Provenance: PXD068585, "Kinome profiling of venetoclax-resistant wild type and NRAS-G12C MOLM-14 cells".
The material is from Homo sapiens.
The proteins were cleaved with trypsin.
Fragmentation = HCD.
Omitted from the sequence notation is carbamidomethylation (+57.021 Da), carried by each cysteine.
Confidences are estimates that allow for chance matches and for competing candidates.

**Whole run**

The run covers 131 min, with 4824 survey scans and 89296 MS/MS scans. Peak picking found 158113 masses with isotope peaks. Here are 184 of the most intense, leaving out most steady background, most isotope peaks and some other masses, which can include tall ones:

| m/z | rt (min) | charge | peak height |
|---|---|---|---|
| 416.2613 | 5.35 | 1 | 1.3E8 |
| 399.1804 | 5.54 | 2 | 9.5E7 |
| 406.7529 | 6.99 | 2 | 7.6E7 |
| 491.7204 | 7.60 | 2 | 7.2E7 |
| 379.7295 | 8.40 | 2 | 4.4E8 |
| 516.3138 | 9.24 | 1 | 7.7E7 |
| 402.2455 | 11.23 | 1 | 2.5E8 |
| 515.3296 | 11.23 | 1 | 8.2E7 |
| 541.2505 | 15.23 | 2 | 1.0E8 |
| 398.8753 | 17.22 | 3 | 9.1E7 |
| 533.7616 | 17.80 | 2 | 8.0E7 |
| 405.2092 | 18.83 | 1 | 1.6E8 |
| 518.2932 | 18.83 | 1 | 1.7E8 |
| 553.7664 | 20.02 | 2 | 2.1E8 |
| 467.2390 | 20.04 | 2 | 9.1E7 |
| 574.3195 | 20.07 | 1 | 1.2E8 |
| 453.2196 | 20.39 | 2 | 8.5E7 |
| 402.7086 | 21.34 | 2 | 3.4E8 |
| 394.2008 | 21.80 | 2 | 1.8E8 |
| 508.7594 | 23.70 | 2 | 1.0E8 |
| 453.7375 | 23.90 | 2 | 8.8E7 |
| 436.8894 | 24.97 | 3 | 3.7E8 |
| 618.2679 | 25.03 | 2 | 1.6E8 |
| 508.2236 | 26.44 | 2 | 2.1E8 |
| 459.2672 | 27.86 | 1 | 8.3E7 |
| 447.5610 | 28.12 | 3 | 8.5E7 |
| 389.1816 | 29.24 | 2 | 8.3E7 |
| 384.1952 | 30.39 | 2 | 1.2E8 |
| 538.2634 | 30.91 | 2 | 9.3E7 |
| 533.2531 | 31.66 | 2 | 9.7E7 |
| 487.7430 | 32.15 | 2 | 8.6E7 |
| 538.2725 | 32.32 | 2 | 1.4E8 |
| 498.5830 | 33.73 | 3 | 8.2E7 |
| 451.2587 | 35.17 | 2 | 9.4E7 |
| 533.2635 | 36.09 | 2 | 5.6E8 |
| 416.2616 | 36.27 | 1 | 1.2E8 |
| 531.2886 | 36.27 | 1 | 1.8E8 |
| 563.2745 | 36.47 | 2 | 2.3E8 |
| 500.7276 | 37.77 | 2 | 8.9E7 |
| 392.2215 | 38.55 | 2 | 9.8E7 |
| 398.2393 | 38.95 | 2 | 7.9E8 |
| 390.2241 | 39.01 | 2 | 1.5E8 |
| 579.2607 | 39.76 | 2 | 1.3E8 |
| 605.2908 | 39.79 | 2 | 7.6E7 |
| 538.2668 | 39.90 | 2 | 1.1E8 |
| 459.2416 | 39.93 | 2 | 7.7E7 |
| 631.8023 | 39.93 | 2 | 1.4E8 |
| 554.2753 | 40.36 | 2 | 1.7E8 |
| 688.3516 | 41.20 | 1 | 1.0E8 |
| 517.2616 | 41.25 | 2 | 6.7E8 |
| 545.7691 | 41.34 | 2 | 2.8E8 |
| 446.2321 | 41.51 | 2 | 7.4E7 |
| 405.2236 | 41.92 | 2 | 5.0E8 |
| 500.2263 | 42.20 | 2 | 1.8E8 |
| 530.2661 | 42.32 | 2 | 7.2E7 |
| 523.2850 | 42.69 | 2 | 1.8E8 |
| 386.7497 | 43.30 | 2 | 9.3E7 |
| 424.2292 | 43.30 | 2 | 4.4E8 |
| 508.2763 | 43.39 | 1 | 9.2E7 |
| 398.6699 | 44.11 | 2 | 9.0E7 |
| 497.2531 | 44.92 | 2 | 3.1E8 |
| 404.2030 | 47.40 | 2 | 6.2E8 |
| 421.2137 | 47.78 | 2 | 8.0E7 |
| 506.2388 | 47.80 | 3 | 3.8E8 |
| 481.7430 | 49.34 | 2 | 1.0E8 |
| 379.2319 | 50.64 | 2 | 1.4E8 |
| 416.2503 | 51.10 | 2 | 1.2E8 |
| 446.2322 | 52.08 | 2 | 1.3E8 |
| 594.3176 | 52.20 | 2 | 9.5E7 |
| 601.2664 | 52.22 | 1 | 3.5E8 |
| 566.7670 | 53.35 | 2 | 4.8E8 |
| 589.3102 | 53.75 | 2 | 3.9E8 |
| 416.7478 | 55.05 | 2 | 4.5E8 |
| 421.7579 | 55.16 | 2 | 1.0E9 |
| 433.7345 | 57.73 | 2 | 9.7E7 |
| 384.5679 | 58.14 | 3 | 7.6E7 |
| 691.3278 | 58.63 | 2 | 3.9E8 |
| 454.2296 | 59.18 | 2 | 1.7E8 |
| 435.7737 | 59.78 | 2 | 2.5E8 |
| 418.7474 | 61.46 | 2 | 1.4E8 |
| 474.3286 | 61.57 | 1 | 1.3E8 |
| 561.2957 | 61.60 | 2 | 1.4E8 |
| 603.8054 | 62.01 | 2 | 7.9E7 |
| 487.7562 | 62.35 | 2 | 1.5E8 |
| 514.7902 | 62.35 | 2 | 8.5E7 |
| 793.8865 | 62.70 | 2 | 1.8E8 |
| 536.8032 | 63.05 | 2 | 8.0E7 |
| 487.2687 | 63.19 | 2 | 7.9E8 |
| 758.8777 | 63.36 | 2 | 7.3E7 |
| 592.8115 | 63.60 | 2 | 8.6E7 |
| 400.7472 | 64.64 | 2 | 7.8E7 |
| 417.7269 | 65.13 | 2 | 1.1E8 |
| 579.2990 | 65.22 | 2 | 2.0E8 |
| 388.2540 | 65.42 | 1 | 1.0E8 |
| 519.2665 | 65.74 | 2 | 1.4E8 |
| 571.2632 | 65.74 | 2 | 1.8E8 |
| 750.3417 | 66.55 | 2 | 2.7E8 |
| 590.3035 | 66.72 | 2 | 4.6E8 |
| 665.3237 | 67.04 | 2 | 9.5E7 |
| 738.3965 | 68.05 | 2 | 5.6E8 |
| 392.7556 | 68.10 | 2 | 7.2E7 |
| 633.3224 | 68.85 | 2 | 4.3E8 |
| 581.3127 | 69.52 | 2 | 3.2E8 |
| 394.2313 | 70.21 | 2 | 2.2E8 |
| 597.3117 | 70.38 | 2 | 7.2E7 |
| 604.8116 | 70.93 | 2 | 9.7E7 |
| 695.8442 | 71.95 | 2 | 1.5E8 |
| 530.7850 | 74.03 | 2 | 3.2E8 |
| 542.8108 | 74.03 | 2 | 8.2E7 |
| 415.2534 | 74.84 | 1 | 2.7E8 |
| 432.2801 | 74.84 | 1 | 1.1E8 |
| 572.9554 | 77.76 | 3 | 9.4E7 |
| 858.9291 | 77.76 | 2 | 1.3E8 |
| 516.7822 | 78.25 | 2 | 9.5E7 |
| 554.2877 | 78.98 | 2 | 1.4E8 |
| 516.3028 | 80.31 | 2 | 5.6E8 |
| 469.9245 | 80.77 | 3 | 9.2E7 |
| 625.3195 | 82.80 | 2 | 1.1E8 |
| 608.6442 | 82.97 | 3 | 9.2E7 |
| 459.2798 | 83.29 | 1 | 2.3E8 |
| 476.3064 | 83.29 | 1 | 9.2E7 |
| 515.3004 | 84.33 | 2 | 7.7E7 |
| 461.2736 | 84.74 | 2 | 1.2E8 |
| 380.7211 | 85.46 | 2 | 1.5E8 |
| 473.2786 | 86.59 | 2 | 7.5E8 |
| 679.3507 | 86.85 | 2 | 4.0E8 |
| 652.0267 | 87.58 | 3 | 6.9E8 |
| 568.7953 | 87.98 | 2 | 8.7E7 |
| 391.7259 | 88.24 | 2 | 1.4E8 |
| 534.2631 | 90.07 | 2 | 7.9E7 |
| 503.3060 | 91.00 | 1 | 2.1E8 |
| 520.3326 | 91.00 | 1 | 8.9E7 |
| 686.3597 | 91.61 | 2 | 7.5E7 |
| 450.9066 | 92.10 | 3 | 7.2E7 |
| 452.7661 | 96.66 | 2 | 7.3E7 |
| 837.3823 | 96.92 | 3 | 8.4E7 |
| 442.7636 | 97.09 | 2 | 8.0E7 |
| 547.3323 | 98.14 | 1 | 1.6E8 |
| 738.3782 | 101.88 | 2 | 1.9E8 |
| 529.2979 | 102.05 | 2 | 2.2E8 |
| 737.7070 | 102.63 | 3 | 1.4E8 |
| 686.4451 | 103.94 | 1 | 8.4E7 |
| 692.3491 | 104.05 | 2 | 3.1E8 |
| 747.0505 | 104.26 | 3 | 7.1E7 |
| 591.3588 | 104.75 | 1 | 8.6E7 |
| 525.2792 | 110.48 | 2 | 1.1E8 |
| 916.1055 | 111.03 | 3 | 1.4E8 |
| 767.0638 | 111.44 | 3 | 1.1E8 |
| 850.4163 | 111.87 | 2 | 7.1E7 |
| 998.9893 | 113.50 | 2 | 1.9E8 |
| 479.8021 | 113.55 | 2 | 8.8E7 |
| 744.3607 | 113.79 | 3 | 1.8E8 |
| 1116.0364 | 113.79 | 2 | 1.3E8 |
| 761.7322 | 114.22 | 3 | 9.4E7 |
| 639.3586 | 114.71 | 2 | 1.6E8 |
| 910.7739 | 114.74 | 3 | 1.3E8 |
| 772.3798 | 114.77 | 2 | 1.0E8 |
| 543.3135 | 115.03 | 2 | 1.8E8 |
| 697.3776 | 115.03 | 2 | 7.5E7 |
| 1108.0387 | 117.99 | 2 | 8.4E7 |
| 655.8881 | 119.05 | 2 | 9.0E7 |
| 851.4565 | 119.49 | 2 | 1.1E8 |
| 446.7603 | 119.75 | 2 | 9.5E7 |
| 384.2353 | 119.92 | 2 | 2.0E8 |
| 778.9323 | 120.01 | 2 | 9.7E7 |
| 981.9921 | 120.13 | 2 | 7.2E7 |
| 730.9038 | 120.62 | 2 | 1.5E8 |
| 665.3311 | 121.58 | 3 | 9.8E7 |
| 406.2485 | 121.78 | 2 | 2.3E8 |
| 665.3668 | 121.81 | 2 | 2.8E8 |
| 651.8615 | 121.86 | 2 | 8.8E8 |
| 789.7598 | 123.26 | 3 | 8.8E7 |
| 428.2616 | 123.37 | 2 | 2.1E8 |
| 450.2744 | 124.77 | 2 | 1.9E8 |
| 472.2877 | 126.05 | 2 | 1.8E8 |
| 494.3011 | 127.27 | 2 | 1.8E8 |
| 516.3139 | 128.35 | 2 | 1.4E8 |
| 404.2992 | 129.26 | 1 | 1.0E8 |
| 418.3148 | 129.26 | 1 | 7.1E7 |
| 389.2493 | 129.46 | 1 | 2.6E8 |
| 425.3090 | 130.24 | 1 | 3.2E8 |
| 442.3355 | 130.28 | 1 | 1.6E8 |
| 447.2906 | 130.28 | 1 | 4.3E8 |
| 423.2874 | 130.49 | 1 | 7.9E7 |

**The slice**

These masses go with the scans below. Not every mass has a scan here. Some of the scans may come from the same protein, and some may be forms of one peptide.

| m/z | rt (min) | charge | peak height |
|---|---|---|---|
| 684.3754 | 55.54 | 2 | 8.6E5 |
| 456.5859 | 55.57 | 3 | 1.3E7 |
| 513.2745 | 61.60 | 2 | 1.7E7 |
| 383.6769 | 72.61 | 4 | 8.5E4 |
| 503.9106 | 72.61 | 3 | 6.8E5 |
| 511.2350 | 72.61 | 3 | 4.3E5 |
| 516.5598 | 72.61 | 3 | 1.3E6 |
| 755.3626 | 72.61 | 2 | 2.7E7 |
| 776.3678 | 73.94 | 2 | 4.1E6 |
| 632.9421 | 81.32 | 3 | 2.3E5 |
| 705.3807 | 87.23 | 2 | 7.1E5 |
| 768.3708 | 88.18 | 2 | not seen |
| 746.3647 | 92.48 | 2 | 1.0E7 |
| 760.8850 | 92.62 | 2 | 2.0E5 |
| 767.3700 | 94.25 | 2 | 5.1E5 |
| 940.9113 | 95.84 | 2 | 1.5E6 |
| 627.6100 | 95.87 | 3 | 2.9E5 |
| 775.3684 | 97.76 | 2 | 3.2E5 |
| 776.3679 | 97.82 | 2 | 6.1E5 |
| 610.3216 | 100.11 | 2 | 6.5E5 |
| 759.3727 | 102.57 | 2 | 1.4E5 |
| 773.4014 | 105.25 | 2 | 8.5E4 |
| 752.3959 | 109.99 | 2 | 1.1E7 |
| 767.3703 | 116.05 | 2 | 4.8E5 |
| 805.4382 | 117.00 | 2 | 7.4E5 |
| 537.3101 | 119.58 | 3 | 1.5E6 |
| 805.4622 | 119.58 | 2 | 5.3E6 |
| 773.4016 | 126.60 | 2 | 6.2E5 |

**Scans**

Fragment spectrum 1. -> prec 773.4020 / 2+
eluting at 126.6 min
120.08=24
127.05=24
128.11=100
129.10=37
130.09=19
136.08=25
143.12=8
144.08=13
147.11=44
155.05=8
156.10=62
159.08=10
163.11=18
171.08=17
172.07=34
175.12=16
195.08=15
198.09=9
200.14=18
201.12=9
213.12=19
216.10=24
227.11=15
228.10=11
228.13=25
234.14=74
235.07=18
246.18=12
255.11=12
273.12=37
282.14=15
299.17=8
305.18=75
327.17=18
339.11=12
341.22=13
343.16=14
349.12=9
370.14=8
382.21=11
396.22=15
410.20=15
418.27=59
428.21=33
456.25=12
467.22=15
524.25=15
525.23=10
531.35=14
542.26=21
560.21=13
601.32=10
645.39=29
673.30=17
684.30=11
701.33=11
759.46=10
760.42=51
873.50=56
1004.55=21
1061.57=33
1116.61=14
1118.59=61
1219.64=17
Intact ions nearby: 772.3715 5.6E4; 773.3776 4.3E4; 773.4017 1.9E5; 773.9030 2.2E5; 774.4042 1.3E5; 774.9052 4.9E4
Peptide call: [Acetyl]-IGNTGGMLDNILASK
Conf.: highly likely
Marked peaks: a(1) (128.11); y(3) (305.18); y(2) (234.14); b(1) (156.10); y(11) (1118.59); y(4) (418.27); y(8) (873.50); y(7) (760.42); y(1) (147.11); y(1)-18 (129.10); int(GNT) (273.12); int(GN) (172.07); y(10) (1061.57); b(4) (428.21); y(6) (645.39); int(NI) (228.13); int(NT) (216.10); y(9) (1004.55); b(6) (542.26); y(1)-17 (130.09); b(2) (213.12); b(3) (327.17); int(NI-28) (200.14); y(12) (1219.64); b(7) (673.30); b(6)-18 (524.25); b(5)-18 (467.22); b(4)-18 (410.20); int(LDN) (343.16); y(5) (531.35); int(GN-28) (144.08); int(NIL) (341.22); int(GNT-18) (255.11); int(LDNI) (456.25); b(6)-17 (525.23); y(12)-18^2 (601.32); int(TG) (159.08); int(NT-18) (198.09); a(3) (299.17)

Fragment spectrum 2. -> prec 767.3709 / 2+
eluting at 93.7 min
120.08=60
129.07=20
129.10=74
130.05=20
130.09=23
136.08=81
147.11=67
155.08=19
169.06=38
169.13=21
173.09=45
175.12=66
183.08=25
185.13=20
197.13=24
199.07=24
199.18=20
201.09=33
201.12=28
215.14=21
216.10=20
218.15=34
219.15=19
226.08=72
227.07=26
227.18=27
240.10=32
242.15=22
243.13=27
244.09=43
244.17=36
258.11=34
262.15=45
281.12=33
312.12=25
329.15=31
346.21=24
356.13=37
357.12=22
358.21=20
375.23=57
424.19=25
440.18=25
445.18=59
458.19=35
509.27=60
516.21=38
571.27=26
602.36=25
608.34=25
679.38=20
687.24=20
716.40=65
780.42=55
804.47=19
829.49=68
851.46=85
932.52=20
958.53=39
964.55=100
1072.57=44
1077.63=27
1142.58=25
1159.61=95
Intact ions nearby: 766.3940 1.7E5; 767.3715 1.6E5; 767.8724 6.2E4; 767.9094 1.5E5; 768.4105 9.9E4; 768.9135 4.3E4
Peptide call: [Acetyl]-SGGMSNELNNIISR
Conf.: highly likely
Marked peaks: y(10) (1159.61); b(3)-18 (226.08); y(7) (829.49); y(1) (175.12); y(6) (716.40); y(3) (375.23); y(2) (262.15); y(9) (1072.57); b(3) (244.09); y(8) (958.53); b(2)-18 (169.06); y(10)-17 (1142.58); y(5) (602.36); b(4)-18 (357.12); b(1) (130.05); a(3) (216.10); b(7)-18 (687.24); y(3)-17 (358.21)

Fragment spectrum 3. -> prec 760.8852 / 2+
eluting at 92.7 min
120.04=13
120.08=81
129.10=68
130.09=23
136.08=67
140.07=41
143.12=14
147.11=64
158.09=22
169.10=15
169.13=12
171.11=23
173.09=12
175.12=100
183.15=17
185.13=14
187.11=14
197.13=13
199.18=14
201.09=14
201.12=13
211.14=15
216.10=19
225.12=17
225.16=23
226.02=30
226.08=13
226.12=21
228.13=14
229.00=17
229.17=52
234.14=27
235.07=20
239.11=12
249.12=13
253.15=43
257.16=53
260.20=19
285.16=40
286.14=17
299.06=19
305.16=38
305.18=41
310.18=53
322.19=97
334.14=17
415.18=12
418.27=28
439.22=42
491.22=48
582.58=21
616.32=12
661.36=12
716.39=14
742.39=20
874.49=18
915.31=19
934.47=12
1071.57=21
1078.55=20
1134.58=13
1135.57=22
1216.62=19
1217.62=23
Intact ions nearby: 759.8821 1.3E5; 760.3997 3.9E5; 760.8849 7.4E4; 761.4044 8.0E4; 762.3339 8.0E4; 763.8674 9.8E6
Compared with scan 1, this peptide measures about 25.03 Da lighter. Recurring here: scan 1's y(1), y(2), y(3) and y(4).
Peptide call: IGNTGGM[Oxidation]LDN[Deamidated]ILASK
Conf.: highly likely
Marked peaks: y(1)-18 (129.10); y(1) (147.11); a(3) (257.16); y(3) (305.18); b(3) (285.16); y(4) (418.27); y(2) (234.14); b(2) (171.11); y(1)-17 (130.09); y(11) (1135.57); y(11)-64 (1071.57); y(10) (1078.55); int(TGG) (216.10); y(8) (874.49); a(2) (143.12)

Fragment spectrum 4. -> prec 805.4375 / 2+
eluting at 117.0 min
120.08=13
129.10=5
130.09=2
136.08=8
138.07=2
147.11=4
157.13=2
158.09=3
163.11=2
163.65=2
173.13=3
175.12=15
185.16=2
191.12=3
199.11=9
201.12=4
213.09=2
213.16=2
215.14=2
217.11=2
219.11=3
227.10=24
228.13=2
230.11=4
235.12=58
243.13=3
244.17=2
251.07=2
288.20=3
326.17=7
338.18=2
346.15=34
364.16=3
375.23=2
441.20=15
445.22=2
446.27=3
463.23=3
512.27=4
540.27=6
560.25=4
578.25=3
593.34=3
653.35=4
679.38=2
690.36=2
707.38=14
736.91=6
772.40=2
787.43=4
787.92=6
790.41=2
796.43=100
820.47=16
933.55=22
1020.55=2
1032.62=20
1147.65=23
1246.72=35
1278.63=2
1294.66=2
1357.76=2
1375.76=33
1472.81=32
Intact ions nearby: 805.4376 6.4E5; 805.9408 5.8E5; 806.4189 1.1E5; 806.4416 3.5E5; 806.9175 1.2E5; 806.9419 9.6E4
Peptide call: HPEVDVLINFASLR
Conf.: almost certain
Marked peaks: parent-18^2 (796.43); b(2) (235.12); y(11) (1246.72); b(3)-18 (346.15); y(12) (1375.76); y(13) (1472.81); int(PE) (227.10); y(10) (1147.65); y(8) (933.55); y(9) (1032.62); y(7) (820.47); int(PEVD) (441.20); y(1) (175.12); y(6) (707.38); imm F (120.08); int(PE-28) (199.11); int(PEV) (326.17); int(PEVDV) (540.27); y(13)^2 (736.91); b(5)-18 (560.25); int(PEVDVL) (653.35); int(SL) (201.12); y(2) (288.20); y(5) (593.34); int(FA-28) (191.12); b(3) (364.16); int(FA) (219.11); int(SL-28) (173.13); y(4) (446.27); b(4) (463.23); b(5) (578.25); y(1)-17 (158.09); b(7)-18 (772.40); y(3) (375.23); b(7) (790.41); y(6)-17 (690.36); int(IN) (228.13); int(VL-28) (185.16); b(4)-18 (445.22); b(2)-18 (217.11); y(12)-18^2 (679.38); int(VL) (213.16)

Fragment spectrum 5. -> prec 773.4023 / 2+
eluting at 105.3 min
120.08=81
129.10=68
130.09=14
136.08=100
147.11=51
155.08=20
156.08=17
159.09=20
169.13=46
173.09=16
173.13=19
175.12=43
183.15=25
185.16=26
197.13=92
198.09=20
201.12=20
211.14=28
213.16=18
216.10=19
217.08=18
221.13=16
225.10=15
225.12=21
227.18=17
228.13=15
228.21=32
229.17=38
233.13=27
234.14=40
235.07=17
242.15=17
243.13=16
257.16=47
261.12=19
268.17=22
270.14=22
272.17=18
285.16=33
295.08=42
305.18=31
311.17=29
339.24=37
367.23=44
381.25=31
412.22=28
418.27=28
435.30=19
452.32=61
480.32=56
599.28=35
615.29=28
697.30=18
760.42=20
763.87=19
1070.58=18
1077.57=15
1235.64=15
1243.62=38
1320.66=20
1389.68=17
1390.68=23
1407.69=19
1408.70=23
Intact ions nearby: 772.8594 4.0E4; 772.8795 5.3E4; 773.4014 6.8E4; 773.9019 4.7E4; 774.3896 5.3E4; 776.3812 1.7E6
Relative to scan 3, the neutral mass is about 25.03 Da heavier. Shared peaks include scan 3's y(1), y(2), y(3) and y(4).
Peptide call: [Delta:H(2)C(2)]-IGNTGGM[Oxidation]LDNILASK
Conf.: highly likely
Marked peaks: b(2) (197.13); y(1)-18 (129.10); y(1) (147.11); a(2) (169.13); y(2) (234.14); y(3) (305.18); b(3) (311.17); y(4) (418.27); b(4) (412.22); y(14)-17 M+1 (1390.68); int(TGG-18) (198.09); y(7) (760.42); int(TGG) (216.10); y(11)-64 (1070.58); y(14)-17 (1389.68); y(12) (1235.64); y(10) (1077.57); y(1)-17 (130.09)

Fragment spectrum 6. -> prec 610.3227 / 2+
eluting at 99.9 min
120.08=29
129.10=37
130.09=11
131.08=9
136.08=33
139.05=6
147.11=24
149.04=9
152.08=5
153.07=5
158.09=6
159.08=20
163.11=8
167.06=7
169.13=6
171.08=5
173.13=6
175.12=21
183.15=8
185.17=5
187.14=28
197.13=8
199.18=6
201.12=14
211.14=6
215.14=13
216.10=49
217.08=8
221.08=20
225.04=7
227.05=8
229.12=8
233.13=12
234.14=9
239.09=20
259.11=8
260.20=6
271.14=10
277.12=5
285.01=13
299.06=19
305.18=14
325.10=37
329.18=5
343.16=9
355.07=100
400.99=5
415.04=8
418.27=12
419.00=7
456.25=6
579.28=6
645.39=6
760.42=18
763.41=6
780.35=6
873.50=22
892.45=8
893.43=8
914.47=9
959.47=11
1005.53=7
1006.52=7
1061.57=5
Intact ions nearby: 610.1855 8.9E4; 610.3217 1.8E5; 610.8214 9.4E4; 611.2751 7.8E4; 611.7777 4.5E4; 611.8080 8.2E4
Relative to scan 1, the neutral mass is about 326.16 Da lighter. The peaks in common include scan 1's y(1), y(2), y(3), y(4), y(6), y(7), y(8) and y(10). Shifted by that mass: scan 1's b(6) to 216.10 (b(3) here).
Peptide call: TGGMLDNILASK
Conf.: almost certain
Marked peaks: b(3) (216.10); y(1)-18 (129.10); y(1) (147.11); y(8) (873.50); b(2) (159.08); y(7) (760.42); y(3) (305.18); y(4) (418.27); y(1)-17 (130.09); int(LDN) (343.16); y(2) (234.14); a(2) (131.08); y(6) (645.39); int(LDNI) (456.25); y(10) (1061.57)

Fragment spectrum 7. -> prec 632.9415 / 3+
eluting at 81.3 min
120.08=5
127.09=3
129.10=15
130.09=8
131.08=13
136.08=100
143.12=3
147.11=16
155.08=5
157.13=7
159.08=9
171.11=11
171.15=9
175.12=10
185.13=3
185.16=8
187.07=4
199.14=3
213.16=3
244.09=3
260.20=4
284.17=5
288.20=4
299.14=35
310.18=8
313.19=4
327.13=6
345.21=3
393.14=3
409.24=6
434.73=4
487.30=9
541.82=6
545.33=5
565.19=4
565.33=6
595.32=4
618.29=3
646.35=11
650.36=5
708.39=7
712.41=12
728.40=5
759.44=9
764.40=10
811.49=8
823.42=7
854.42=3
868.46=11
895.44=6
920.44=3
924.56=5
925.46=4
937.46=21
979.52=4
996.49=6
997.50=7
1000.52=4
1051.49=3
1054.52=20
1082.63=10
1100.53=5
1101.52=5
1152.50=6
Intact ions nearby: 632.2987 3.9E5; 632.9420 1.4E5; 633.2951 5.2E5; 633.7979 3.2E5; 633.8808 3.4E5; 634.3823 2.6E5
Peptide call: SAYDSTM[Oxidation]ETMNYAQIR
Conf.: almost certain
Marked peaks: imm Y (136.08); a(2) (131.08); y(1) (175.12); y(6) (764.40); b(2) (159.08); y(4) (487.30); y(7) (895.44); y(8) (996.49); y(5) (650.36); int(AQI) (313.19); y(2) (288.20)
Likely interfering peptide: YYNDYGDIIK, 2+, precursor 632.30. Ions: y(1) (147.11); y(2) (260.20); b(2) (327.13); y(5) (545.33); y(6) (708.39); y(7) (823.42); y(8) (937.46); y(9) (1100.53)

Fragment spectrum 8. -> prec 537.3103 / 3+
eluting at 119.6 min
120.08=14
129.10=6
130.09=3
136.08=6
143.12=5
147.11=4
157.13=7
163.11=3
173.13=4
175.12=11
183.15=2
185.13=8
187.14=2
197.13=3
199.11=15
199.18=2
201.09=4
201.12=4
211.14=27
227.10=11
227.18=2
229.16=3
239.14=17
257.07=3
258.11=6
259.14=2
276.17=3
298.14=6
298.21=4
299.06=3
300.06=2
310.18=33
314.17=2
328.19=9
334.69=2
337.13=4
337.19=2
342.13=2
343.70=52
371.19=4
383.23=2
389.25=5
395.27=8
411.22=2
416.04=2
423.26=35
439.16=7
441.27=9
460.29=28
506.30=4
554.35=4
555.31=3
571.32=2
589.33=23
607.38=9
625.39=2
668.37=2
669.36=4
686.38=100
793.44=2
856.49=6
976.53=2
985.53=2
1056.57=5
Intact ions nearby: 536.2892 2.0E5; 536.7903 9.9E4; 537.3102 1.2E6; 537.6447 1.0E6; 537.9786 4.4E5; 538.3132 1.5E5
Peptide call: [Acetyl]-TIAIIAEGIPEALTR
Conf.: highly likely
Marked peaks: y(6) (686.38); y(6)^2 (343.70); b(4)-18 (423.26); b(3)-18 (310.18); y(4) (460.29); int(IP) (211.14); y(5) (589.33); b(2)-18 (239.14); int(PE-28) (199.11); int(PE) (227.10); y(1) (175.12); b(4) (441.27); b(3) (328.19); b(6)-18 (607.38); int(IA) (185.13); int(IA-28) (157.13); int(PEA) (298.14); y(8) (856.49); int(AEG) (258.11); y(10) (1056.57); y(3) (389.25); int(AE) (201.09); int(IAEG) (371.19); b(5) (554.35); y(6)-17 (669.36); int(IAI) (298.21); a(2) (229.16); y(2) (276.17); y(6)-18 (668.37); y(9) (985.53); int(II-28) (199.18); int(IP-28) (183.15); b(6) (625.39); y(2)-17 (259.14); int(II) (227.18); int(IAE) (314.17); y(5)-18 (571.32); b(8)-18 (793.44); int(IPEA) (411.22); y(6)-18^2 (334.69)

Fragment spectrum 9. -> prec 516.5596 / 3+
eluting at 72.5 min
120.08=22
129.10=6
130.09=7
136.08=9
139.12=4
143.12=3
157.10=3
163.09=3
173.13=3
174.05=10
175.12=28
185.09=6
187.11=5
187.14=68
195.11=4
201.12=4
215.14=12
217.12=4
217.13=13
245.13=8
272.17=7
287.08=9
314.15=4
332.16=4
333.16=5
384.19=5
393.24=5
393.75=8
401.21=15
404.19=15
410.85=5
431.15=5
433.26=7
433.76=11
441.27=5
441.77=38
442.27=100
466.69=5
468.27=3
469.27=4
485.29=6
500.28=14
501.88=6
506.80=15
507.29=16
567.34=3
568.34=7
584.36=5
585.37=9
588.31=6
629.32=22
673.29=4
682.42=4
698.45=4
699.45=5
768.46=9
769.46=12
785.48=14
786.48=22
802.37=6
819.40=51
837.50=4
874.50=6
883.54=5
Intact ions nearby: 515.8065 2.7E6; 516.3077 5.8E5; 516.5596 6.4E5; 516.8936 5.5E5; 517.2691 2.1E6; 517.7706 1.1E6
Peptide call: TTDGVYEGVAIGGDR + a calcium ion in place of two protons (+37.947 Da) (site open)
Conf.: about even
Marked peaks: y(1) (175.12); y(4) (404.19); imm Y (136.08); y(6) (588.31); b(2)-18 (185.09); y(12)^3 (410.85); y(13)^2 (673.29)

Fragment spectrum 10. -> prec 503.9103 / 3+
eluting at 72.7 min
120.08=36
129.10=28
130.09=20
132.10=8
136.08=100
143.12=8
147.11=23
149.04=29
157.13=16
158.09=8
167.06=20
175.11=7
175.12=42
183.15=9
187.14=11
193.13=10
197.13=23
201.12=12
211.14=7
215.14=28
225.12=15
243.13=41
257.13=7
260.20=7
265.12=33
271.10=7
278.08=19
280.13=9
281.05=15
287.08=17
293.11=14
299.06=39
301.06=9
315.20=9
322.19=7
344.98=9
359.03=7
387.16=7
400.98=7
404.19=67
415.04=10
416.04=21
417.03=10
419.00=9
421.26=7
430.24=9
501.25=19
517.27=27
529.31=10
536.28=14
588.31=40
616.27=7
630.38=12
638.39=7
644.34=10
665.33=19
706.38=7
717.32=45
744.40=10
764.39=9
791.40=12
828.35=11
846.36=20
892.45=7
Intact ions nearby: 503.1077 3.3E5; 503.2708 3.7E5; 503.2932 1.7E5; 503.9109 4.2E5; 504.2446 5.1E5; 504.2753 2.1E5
Peptide call: TTDGVYEGVAIGGDR
Conf.: highly likely
Marked peaks: imm Y (136.08); y(4) (404.19); y(1) (175.12); y(6) (588.31); y(5) (517.27); y(8) (744.40); y(1)-17 (158.09); y(4)-17 (387.16); a(2) (175.11)
Likely interfering peptide: ITFDVAPSR, 2+, precursor 503.27. Ions: b(2) (215.14); y(4) (430.24); y(5) (529.31); y(6) (644.34); y(7) (791.40); y(8) (892.45)

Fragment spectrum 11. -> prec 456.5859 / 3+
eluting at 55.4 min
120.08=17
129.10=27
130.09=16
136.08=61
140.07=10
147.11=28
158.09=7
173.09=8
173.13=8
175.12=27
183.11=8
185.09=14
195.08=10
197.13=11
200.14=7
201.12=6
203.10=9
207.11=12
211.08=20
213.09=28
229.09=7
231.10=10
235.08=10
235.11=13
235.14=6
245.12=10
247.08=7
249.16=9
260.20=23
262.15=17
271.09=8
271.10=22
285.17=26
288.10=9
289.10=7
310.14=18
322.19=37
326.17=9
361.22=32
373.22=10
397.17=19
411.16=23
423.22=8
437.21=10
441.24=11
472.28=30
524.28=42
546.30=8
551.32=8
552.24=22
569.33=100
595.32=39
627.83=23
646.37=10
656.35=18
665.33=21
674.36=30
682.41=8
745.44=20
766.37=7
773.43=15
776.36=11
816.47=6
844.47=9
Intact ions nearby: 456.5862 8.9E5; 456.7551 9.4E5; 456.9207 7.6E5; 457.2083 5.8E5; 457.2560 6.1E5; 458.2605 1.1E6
Peptide call: LYRPGSVAYVSR
Conf.: almost certain
Marked peaks: imm Y (136.08); y(4) (524.28); y(5) (595.32); y(3) (361.22); b(6) (674.36); y(1) (175.12); y(11)^2 (627.83); a(7) (745.44); b(6)-18 (656.35); y(2) (262.15); b(7) (773.43); int(AY) (235.11); int(AY-28) (207.11); y(2)-17 (245.12); a(6) (646.37); b(8) (844.47); a(2) (249.16); y(10)^2 (546.30); y(1)-17 (158.09); a(8) (816.47)
Likely interfering peptide: ETLPPDLK, 2+, precursor 456.76. Ions: y(1) (147.11); b(2) (231.10); y(2) (260.20); b(4) (441.24); y(4) (472.28); y(5) (569.33); y(6) (682.41)

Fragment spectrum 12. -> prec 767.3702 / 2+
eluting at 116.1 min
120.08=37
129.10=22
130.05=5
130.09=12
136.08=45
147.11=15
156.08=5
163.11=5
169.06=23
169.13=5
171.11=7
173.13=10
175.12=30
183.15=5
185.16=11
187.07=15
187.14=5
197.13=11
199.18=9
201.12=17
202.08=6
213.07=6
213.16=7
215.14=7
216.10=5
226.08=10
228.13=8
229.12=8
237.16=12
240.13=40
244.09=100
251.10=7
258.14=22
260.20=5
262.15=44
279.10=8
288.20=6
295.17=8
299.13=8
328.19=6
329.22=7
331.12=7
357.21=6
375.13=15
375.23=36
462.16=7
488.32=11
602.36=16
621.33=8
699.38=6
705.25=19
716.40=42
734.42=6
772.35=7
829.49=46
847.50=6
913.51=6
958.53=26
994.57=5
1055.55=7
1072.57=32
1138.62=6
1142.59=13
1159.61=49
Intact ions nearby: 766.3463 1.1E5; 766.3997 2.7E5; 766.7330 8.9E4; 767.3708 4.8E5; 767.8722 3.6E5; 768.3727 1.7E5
The same precursor as scan 2, but 22 min later. Shared peaks include scan 2's y(2), y(3), y(5), y(6), y(7), y(8), y(9) and y(10).
Peptide call: [Acetyl]-SGGMSNELNNIISR
Conf.: highly likely
Marked peaks: b(3) (244.09); y(10) (1159.61); y(7) (829.49); y(2) (262.15); y(6) (716.40); y(3) (375.23); y(9) (1072.57); y(1) (175.12); y(8) (958.53); b(2)-18 (169.06); b(7) (705.25); int(IS) (201.12); y(5) (602.36); b(2) (187.07); b(4) (375.13); y(10)-17 (1142.59); y(4) (488.32); int(IS-28) (173.13); b(3)-18 (226.08); int(LN) (228.13); y(9)-17 (1055.55); b(5) (462.16); int(SNE) (331.12); int(SN) (202.08); y(6)-17 (699.38); b(1) (130.05); a(3) (216.10)

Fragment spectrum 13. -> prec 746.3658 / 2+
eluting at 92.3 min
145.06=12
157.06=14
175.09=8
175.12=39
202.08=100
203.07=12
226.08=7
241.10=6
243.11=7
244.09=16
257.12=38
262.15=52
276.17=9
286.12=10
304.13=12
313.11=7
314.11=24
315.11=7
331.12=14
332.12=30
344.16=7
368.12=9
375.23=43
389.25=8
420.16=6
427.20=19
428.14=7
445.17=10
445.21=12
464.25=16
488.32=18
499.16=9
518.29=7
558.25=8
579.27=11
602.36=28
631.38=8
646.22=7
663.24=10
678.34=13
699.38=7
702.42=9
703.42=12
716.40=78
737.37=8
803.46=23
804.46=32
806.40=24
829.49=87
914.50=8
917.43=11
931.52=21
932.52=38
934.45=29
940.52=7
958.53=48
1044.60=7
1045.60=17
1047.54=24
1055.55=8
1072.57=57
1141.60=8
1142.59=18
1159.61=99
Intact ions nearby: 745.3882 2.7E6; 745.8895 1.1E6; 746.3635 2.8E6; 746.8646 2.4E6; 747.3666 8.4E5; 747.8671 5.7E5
Compared with scan 12, this peptide measures about 42.01 Da lighter. Shared peaks include that scan's y(3), y(4), y(5), y(6), y(7), y(8), y(9) and y(10). Shifted by that mass: that scan's b(2) to 145.06, b(3) to 202.08, b(5) to 420.16, b(7) to 663.24.
Peptide call: SGGMSNELNNIISR
Conf.: almost certain
Marked peaks: b(3) (202.08); y(10) (1159.61); y(7) (829.49); y(6) (716.40); y(9) (1072.57); y(2) (262.15); y(8) (958.53); y(3) (375.23); y(1) (175.12); y(5) (602.36); y(10)-17 (1142.59); y(4) (488.32); int(NE) (244.09); b(2) (145.06); b(7) (663.24); y(10)-18 (1141.60); y(9)-17 (1055.55); y(6)-17 (699.38); y(8)-18 (940.52); b(4)-18 (315.11); b(7)-17 (646.22); int(NE-18) (226.08); b(5) (420.16)
Likely interfering peptide: SDQNLQTALELTR, 2+, precursor 744.89. Ions: b(2) (203.07); y(2) (276.17); b(3) (331.12); y(3) (389.25); b(4) (445.17); y(4) (518.29); b(5) (558.25); y(5) (631.38); y(6) (702.42); y(7) (803.46); y(8) (931.52); y(9) (1044.60)

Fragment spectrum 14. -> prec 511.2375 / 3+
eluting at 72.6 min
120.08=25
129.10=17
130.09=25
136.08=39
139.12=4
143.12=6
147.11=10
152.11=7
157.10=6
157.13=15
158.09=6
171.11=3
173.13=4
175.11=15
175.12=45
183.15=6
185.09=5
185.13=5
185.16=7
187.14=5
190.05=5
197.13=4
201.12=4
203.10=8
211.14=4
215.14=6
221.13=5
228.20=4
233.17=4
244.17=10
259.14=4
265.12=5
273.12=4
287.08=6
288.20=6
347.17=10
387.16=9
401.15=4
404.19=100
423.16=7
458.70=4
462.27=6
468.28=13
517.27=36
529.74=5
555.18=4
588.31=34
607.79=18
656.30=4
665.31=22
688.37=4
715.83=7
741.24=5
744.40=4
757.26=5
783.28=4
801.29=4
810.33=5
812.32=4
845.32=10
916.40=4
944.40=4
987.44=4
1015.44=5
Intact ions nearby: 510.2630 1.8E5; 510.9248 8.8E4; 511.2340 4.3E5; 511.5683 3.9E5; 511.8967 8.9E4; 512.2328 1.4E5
Compared with scan 10, this peptide measures about 21.98 Da heavier. Shared peaks include that scan's y(1), y(4), y(5), y(6) and y(8).
Peptide call: TTDGVYEGVAIGGDR with a sodium ion in place of a proton (+21.982 Da); the site is not settled
Conf.: highly likely
Marked peaks: y(4) (404.19); y(1) (175.12); imm Y (136.08); y(5) (517.27); y(6) (588.31); y(13)^2 (665.31); y(12)^2 (607.79); int(GV-28) (129.10); int(AI-28) (157.13); a(2) (175.11); b(8) (845.32); y(3) (347.17); y(4)-17 (387.16); b(2) (203.10); y(14)^2 (715.83); int(GV) (157.10); int(VA-28) (143.12); y(1)-17 (158.09); int(AI) (185.13); b(2)-18 (185.09); y(10)^2 (529.74); b(10) (1015.44); y(8) (744.40); y(13)-18^2 (656.30); y(2)-17 (273.12); a(9) (916.40); y(5)^2 (259.14); a(10) (987.44); b(9) (944.40); int(VA) (171.11)

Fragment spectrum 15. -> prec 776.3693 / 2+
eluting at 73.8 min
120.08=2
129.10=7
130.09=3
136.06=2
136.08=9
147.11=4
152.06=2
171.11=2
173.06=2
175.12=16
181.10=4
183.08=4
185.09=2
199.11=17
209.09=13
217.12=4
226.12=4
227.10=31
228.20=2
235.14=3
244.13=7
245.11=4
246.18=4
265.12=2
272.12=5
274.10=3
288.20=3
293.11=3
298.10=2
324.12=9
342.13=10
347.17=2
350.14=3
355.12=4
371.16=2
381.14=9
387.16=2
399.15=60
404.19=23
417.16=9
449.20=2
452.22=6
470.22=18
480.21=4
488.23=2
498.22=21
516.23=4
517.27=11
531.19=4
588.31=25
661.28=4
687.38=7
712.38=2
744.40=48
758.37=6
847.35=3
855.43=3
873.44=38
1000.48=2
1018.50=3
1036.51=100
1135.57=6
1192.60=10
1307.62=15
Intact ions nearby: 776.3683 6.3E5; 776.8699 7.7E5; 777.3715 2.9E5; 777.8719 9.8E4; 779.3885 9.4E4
Compared with scan 10, the neutral mass is about 42.01 Da heavier. Recurring here: that scan's y(1), y(4), y(5), y(6) and y(8).
Peptide call: [Acetyl]-TTDGVYEGVAIGGDR
Conf.: more likely than not
Marked peaks: y(10) (1036.51); b(4)-18 (399.15); y(8) (744.40); y(9) (873.44); b(2)-18 (227.10); y(6) (588.31); y(4) (404.19); b(5)-18 (498.22); y(1) (175.12); y(13) (1307.62); y(5) (517.27); y(12) (1192.60); b(3)-18 (342.13); b(4) (417.16); imm Y (136.08); y(7) (687.38); y(11) (1135.57); int(DGV) (272.12); b(6)-18 (661.28); b(5) (516.23); b(2) (245.11); a(2) (217.12); int(YEG) (350.14); y(9)-18 (855.43); int(TDG) (274.10); b(8)-18 (847.35); int(YE) (293.11); y(10)-18 (1018.50); y(4)-17 (387.16); y(3) (347.17); int(DG) (173.06); int(YE-28) (265.12); int(GVYE) (449.20); a(5) (488.23); int(VA) (171.11)

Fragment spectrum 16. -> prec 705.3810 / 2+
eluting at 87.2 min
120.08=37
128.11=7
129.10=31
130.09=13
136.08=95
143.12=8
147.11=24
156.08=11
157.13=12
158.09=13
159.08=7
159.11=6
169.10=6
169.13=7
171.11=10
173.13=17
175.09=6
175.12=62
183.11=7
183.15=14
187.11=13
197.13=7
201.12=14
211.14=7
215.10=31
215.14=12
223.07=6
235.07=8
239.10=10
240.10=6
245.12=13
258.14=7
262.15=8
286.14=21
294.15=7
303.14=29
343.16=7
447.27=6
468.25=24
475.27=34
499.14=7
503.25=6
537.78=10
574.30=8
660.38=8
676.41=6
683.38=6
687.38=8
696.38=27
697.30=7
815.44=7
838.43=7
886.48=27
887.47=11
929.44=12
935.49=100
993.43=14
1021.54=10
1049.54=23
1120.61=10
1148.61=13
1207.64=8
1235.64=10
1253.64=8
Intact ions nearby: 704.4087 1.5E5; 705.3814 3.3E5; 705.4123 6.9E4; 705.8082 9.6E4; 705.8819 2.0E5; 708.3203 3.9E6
Against scan 11, the neutral mass is about 42.01 Da heavier. Shared peaks include scan 11's y(1) and y(2). Shifted by that mass: that scan's b(7) to 815.44, b(8) to 886.48.
Peptide call: [Acetyl]-LYRPGSVAYVSR
Conf.: about even
Marked peaks: y(9) (935.49); imm Y (136.08); y(1) (175.12); b(3) (475.27); b(8) (886.48); parent-18^2 (696.38); y(9)^2 (468.25); b(9) (1049.54); y(1)-17 (158.09); b(10) (1148.61); int(SV) (187.11); y(2)-17 (245.12); y(10)-17^2 (537.78); b(11) (1235.64); a(9) (1021.54); int(VA) (171.11); int(VA-28) (143.12); y(2) (262.15); a(1) (128.11); y(8) (838.43); b(7) (815.44); int(SVA) (258.14); int(SV-18) (169.10); a(3) (447.27); int(SV-28) (159.11)

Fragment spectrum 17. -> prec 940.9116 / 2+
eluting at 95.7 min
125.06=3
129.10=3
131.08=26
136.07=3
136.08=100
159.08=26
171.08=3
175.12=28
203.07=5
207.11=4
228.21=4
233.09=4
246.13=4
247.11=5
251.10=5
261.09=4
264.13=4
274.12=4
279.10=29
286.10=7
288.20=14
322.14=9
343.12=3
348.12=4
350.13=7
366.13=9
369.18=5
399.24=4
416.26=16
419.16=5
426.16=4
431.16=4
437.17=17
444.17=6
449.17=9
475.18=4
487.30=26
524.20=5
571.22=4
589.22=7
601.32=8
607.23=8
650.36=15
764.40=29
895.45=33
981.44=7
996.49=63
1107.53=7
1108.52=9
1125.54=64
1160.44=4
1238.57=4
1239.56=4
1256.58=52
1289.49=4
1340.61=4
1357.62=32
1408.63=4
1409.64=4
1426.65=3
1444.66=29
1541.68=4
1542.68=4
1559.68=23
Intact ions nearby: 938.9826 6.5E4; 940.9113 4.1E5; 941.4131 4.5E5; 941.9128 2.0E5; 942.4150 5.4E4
Compared with scan 7, this peptide measures about 15.99 Da lighter. Shared peaks include scan 7's b(2), y(1), y(2), y(4), y(5), y(6), y(7) and y(8).
Peptide call: SAYDSTMETMNYAQIR
Conf.: almost certain
Marked peaks: imm Y (136.08); y(9) (1125.54); y(8) (996.49); y(10) (1256.58); y(7) (895.45); y(11) (1357.62); y(6) (764.40); int(YD) (279.10); y(12) (1444.66); y(1) (175.12); b(2) (159.08); a(2) (131.08); y(4) (487.30); y(13) (1559.68); b(4) (437.17); y(3) (416.26); y(5) (650.36); y(2) (288.20); int(STME) (449.17); int(YDS) (366.13); b(3) (322.14); y(9)-18 M+1 (1108.52); b(6)-18 (607.23); int(AYD) (350.13); y(9)-18 (1107.53); b(4)-18 (419.16); int(DS) (203.07); int(YD-28) (251.10); b(5) (524.20); y(10)-18 (1238.57); y(10)-17 (1239.56); int(TM) (233.09); int(YDS-18) (348.12); int(ME) (261.09); y(3)-17 (399.24); y(13)-18 M+1 (1542.68); y(13)-18 (1541.68); y(12)-18 (1426.65)

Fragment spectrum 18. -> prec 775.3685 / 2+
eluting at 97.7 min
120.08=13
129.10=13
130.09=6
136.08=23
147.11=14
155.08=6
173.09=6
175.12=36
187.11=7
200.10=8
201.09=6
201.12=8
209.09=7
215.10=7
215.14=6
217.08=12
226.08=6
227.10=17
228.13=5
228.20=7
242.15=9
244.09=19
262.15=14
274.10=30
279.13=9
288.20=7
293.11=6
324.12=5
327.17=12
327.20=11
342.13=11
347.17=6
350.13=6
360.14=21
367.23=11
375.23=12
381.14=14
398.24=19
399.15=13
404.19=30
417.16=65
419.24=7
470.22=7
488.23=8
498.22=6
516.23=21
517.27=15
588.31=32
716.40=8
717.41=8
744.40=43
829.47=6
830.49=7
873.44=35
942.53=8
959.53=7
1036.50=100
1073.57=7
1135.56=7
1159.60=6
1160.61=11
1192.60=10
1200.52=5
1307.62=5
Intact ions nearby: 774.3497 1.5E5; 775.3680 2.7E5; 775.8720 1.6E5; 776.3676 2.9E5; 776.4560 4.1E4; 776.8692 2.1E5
Peptide call: [Acetyl]-SGGM[Oxidation]SNELNNIISR
Conf.: less likely
Marked peaks: y(1) (175.12); b(3) (244.09); y(2) (262.15); y(3) (375.23); y(6) (716.40); b(3)-18 (226.08); y(10) (1159.60)

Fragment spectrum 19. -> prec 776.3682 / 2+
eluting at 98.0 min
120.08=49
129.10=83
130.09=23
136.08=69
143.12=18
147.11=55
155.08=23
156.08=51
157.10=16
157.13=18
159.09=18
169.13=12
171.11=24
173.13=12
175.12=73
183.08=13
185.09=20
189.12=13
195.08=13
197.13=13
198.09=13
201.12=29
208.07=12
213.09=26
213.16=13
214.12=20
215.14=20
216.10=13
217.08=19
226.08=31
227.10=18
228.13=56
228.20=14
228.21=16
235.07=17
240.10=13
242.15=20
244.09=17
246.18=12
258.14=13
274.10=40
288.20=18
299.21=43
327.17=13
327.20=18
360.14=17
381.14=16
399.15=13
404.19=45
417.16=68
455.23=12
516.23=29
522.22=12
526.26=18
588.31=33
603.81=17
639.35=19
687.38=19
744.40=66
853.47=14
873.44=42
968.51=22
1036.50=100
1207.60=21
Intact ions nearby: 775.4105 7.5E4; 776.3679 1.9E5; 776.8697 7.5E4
Against scan 10, this peptide measures about 42.01 Da heavier. The peaks in common include that scan's y(1), y(4), y(6) and y(8).
Peptide call: [Acetyl]-TTDGVYEGVAIGGDR
Conf.: highly likely
Marked peaks: y(10) (1036.50); y(1) (175.12); imm Y (136.08); b(4) (417.16); y(8) (744.40); int(GVA) (228.13); y(4) (404.19); y(9) (873.44); int(TDG) (274.10); y(6) (588.31); b(5) (516.23); int(AIG) (242.15); y(7) (687.38); b(2)-18 (227.10); b(3) (360.14); b(4)-18 (399.15)

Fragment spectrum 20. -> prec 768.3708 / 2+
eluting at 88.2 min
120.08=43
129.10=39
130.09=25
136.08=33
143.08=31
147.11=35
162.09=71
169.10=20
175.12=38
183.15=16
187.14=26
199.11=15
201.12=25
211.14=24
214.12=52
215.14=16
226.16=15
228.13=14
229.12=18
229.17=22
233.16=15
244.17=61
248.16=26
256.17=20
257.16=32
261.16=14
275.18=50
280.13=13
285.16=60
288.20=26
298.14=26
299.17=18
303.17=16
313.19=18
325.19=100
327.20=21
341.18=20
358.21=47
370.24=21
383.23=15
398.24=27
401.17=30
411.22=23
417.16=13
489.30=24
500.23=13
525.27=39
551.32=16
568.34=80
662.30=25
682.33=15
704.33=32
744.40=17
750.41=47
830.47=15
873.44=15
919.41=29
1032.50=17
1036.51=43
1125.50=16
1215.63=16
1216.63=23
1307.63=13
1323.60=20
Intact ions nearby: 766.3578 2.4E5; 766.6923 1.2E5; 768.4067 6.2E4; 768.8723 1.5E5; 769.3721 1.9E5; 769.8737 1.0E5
Peptide call: [Delta:H(2)C(2)]-TTDGVYEGVAIGGDR
Conf.: less likely
Marked peaks: y(10) (1036.51); y(1) (175.12); imm Y (136.08); b(4) (401.17); a(2) (201.12); b(2) (229.12); y(8) (744.40); y(9) (873.44); b(5) (500.23); y(13) (1307.63)

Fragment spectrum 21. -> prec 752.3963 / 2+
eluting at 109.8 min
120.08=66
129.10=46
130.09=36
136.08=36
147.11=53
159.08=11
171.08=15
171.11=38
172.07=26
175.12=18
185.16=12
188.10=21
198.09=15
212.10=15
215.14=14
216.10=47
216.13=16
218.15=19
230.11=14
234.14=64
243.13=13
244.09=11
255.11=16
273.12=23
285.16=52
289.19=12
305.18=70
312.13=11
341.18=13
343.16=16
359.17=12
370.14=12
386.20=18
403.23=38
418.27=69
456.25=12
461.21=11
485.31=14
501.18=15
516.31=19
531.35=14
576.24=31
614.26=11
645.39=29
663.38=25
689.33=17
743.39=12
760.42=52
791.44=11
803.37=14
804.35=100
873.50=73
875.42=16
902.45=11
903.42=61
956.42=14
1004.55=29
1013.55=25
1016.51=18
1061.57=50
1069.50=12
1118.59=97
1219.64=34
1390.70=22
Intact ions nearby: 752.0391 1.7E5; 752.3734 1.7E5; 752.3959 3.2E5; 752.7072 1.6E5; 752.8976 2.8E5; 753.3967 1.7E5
Compared with scan 1, this peptide measures about 42.01 Da lighter. The peaks in common include that scan's y(5), y(6), y(7), y(8), y(9), y(10), y(11) and y(12). Moved by the same mass: scan 1's b(2) to 171.11, b(3) to 285.16, b(4) to 386.20.
Peptide call: IGNTGGMLDNILASK
Conf.: almost certain
Marked peaks: y(11) (1118.59); y(8) (873.50); y(3) (305.18); y(4) (418.27); y(2) (234.14); y(1) (147.11); b(3) (285.16); y(7) (760.42); y(10) (1061.57); int(NT) (216.10); y(1)-18 (129.10); b(2) (171.11); y(1)-17 (130.09); y(12) (1219.64); y(6) (645.39); y(9) (1004.55); int(GN) (172.07); int(GNT) (273.12); y(14) (1390.70); int(NT-28) (188.10); b(4) (386.20); y(2)-18 (216.13); int(LDN) (343.16); int(GNT-18) (255.11); int(NT-18) (198.09); y(5) (531.35); b(10)-17 (956.42); b(11)-17 (1069.50); parent-18^2 (743.39); int(GGML) (359.17); int(LDNI) (456.25); int(TG) (159.08); b(7)-17 (614.26)

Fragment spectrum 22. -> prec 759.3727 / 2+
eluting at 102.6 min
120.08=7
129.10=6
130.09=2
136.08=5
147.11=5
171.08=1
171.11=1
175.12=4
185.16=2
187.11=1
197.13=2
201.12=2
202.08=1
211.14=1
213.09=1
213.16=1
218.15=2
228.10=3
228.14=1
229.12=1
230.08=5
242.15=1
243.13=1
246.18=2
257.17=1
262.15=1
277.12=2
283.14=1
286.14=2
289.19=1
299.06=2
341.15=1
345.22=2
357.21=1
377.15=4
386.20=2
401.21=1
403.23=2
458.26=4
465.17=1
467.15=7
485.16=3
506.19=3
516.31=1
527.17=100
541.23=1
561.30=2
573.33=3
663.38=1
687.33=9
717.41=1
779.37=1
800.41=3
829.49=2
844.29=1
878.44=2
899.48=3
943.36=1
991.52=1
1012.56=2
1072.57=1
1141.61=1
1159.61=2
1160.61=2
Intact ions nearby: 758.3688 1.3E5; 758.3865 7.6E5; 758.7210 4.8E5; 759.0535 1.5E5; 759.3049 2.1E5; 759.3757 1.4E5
Peptide call: [Delta:H(2)C(2)]-SGGMSNELNNIISR
Conf.: less likely
Could also be: NDFEIVLPENAEK - less likely
Marked peaks, assuming the first: y(1) (175.12); b(3) (228.10); y(7) (829.49); y(10) M+1 (1160.61); y(10) (1159.61); y(2) (262.15); y(9) (1072.57); b(2) (171.08)

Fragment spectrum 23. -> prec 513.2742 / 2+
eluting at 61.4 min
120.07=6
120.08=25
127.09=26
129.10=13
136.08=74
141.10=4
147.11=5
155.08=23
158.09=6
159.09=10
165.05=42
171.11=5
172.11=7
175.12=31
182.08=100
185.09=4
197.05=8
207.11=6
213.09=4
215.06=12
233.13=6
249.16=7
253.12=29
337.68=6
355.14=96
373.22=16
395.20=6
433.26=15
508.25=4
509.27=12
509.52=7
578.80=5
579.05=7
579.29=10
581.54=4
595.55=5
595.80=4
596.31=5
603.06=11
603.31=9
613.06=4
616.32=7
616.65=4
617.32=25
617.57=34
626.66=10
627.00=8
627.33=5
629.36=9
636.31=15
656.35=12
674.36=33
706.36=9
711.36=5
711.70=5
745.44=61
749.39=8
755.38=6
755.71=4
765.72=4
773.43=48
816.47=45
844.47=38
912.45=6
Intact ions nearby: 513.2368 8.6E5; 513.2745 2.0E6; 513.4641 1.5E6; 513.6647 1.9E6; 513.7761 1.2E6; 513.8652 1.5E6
Compared with scan 11, this peptide measures about 342.20 Da lighter. Recurring here: scan 11's b(6), b(7) and b(8). Shifted by that mass: that scan's y(4) to 182.08 (y(1) here), y(5) to 253.12 (y(2) here).
Peptide call: LYRPGSVAY
Conf.: almost certain
Marked peaks: y(1) (182.08); imm Y (136.08); a(7) (745.44); b(7) (773.43); a(8) (816.47); b(8) (844.47); b(6) (674.36); y(2) (253.12); b(3) (433.26); b(6)-18 (656.35); y(7) (749.39); a(2) (249.16); b(6)^2 (337.68); y(8) (912.45)

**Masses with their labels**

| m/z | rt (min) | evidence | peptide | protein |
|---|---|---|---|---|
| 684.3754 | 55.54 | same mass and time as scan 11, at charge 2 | LYRPGSVAYVSR | ACLY |
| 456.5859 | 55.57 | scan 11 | LYRPGSVAYVSR | ACLY |
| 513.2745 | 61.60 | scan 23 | LYRPGSVAY | ACLY |
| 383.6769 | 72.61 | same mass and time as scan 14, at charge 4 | TTDGVYEGVAIGGDR with a sodium ion in place of a proton (+21.982 Da); the site is not settled | ACLY |
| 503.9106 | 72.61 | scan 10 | TTDGVYEGVAIGGDR | ACLY |
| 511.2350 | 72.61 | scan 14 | TTDGVYEGVAIGGDR with a sodium ion in place of a proton (+21.982 Da); the site is not settled | ACLY |
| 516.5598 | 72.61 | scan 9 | TTDGVYEGVAIGGDR, carrying a calcium ion in place of two protons (+37.947 Da) at an undetermined site (only a guess) | ACLY, if the peptide is right |
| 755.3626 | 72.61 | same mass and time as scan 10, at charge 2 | TTDGVYEGVAIGGDR | ACLY |
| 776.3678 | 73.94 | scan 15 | [Acetyl]-TTDGVYEGVAIGGDR (uncertain) | ACLY, if the peptide is right |
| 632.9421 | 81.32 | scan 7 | SAYDSTM[Oxidation]ETMNYAQIR | ACLY |
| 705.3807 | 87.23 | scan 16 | [Acetyl]-LYRPGSVAYVSR (uncertain) | ACLY, if the peptide is right |
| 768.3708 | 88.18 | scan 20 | [Delta:H(2)C(2)]-TTDGVYEGVAIGGDR (only a guess) | ACLY, if the peptide is right |
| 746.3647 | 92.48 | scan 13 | SGGMSNELNNIISR | ACLY |
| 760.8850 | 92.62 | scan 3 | IGNTGGM[Oxidation]LDN[Deamidated]ILASK | ACLY |
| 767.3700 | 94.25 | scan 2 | [Acetyl]-SGGMSNELNNIISR | ACLY |
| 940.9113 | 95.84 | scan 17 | SAYDSTMETMNYAQIR | ACLY |
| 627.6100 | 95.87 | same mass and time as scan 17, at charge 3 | SAYDSTMETMNYAQIR | ACLY |
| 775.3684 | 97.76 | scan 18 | [Acetyl]-SGGM[Oxidation]SNELNNIISR (only a guess) | ACLY, if the peptide is right |
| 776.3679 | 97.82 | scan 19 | [Acetyl]-TTDGVYEGVAIGGDR | ACLY |
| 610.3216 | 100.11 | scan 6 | TGGMLDNILASK | ACLY |
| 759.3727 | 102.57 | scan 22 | [Delta:H(2)C(2)]-SGGMSNELNNIISR (only a guess) | ACLY, if the peptide is right |
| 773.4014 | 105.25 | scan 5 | [Delta:H(2)C(2)]-IGNTGGM[Oxidation]LDNILASK | ACLY |
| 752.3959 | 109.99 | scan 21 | IGNTGGMLDNILASK | ACLY |
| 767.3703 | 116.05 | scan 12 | [Acetyl]-SGGMSNELNNIISR | ACLY |
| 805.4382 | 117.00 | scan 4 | HPEVDVLINFASLR | ACLY |
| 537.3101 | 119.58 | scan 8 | [Acetyl]-TIAIIAEGIPEALTR | ACLY |
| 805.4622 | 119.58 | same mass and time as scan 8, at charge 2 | [Acetyl]-TIAIIAEGIPEALTR | ACLY |
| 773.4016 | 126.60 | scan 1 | [Acetyl]-IGNTGGMLDNILASK | ACLY |

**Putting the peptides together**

- Scans 1, 2, 3, 4, 5, 6, 7, 8, 10, 11, 12, 13, 14, 17, 19, 21 and 23: 9 peptides of ATP-citrate synthase (ACLY, P53396). These scans cover residues 563-607 and 636-691 of its 1101 residues. Scans 9, 15, 16, 18, 20 and 22 may belong here too.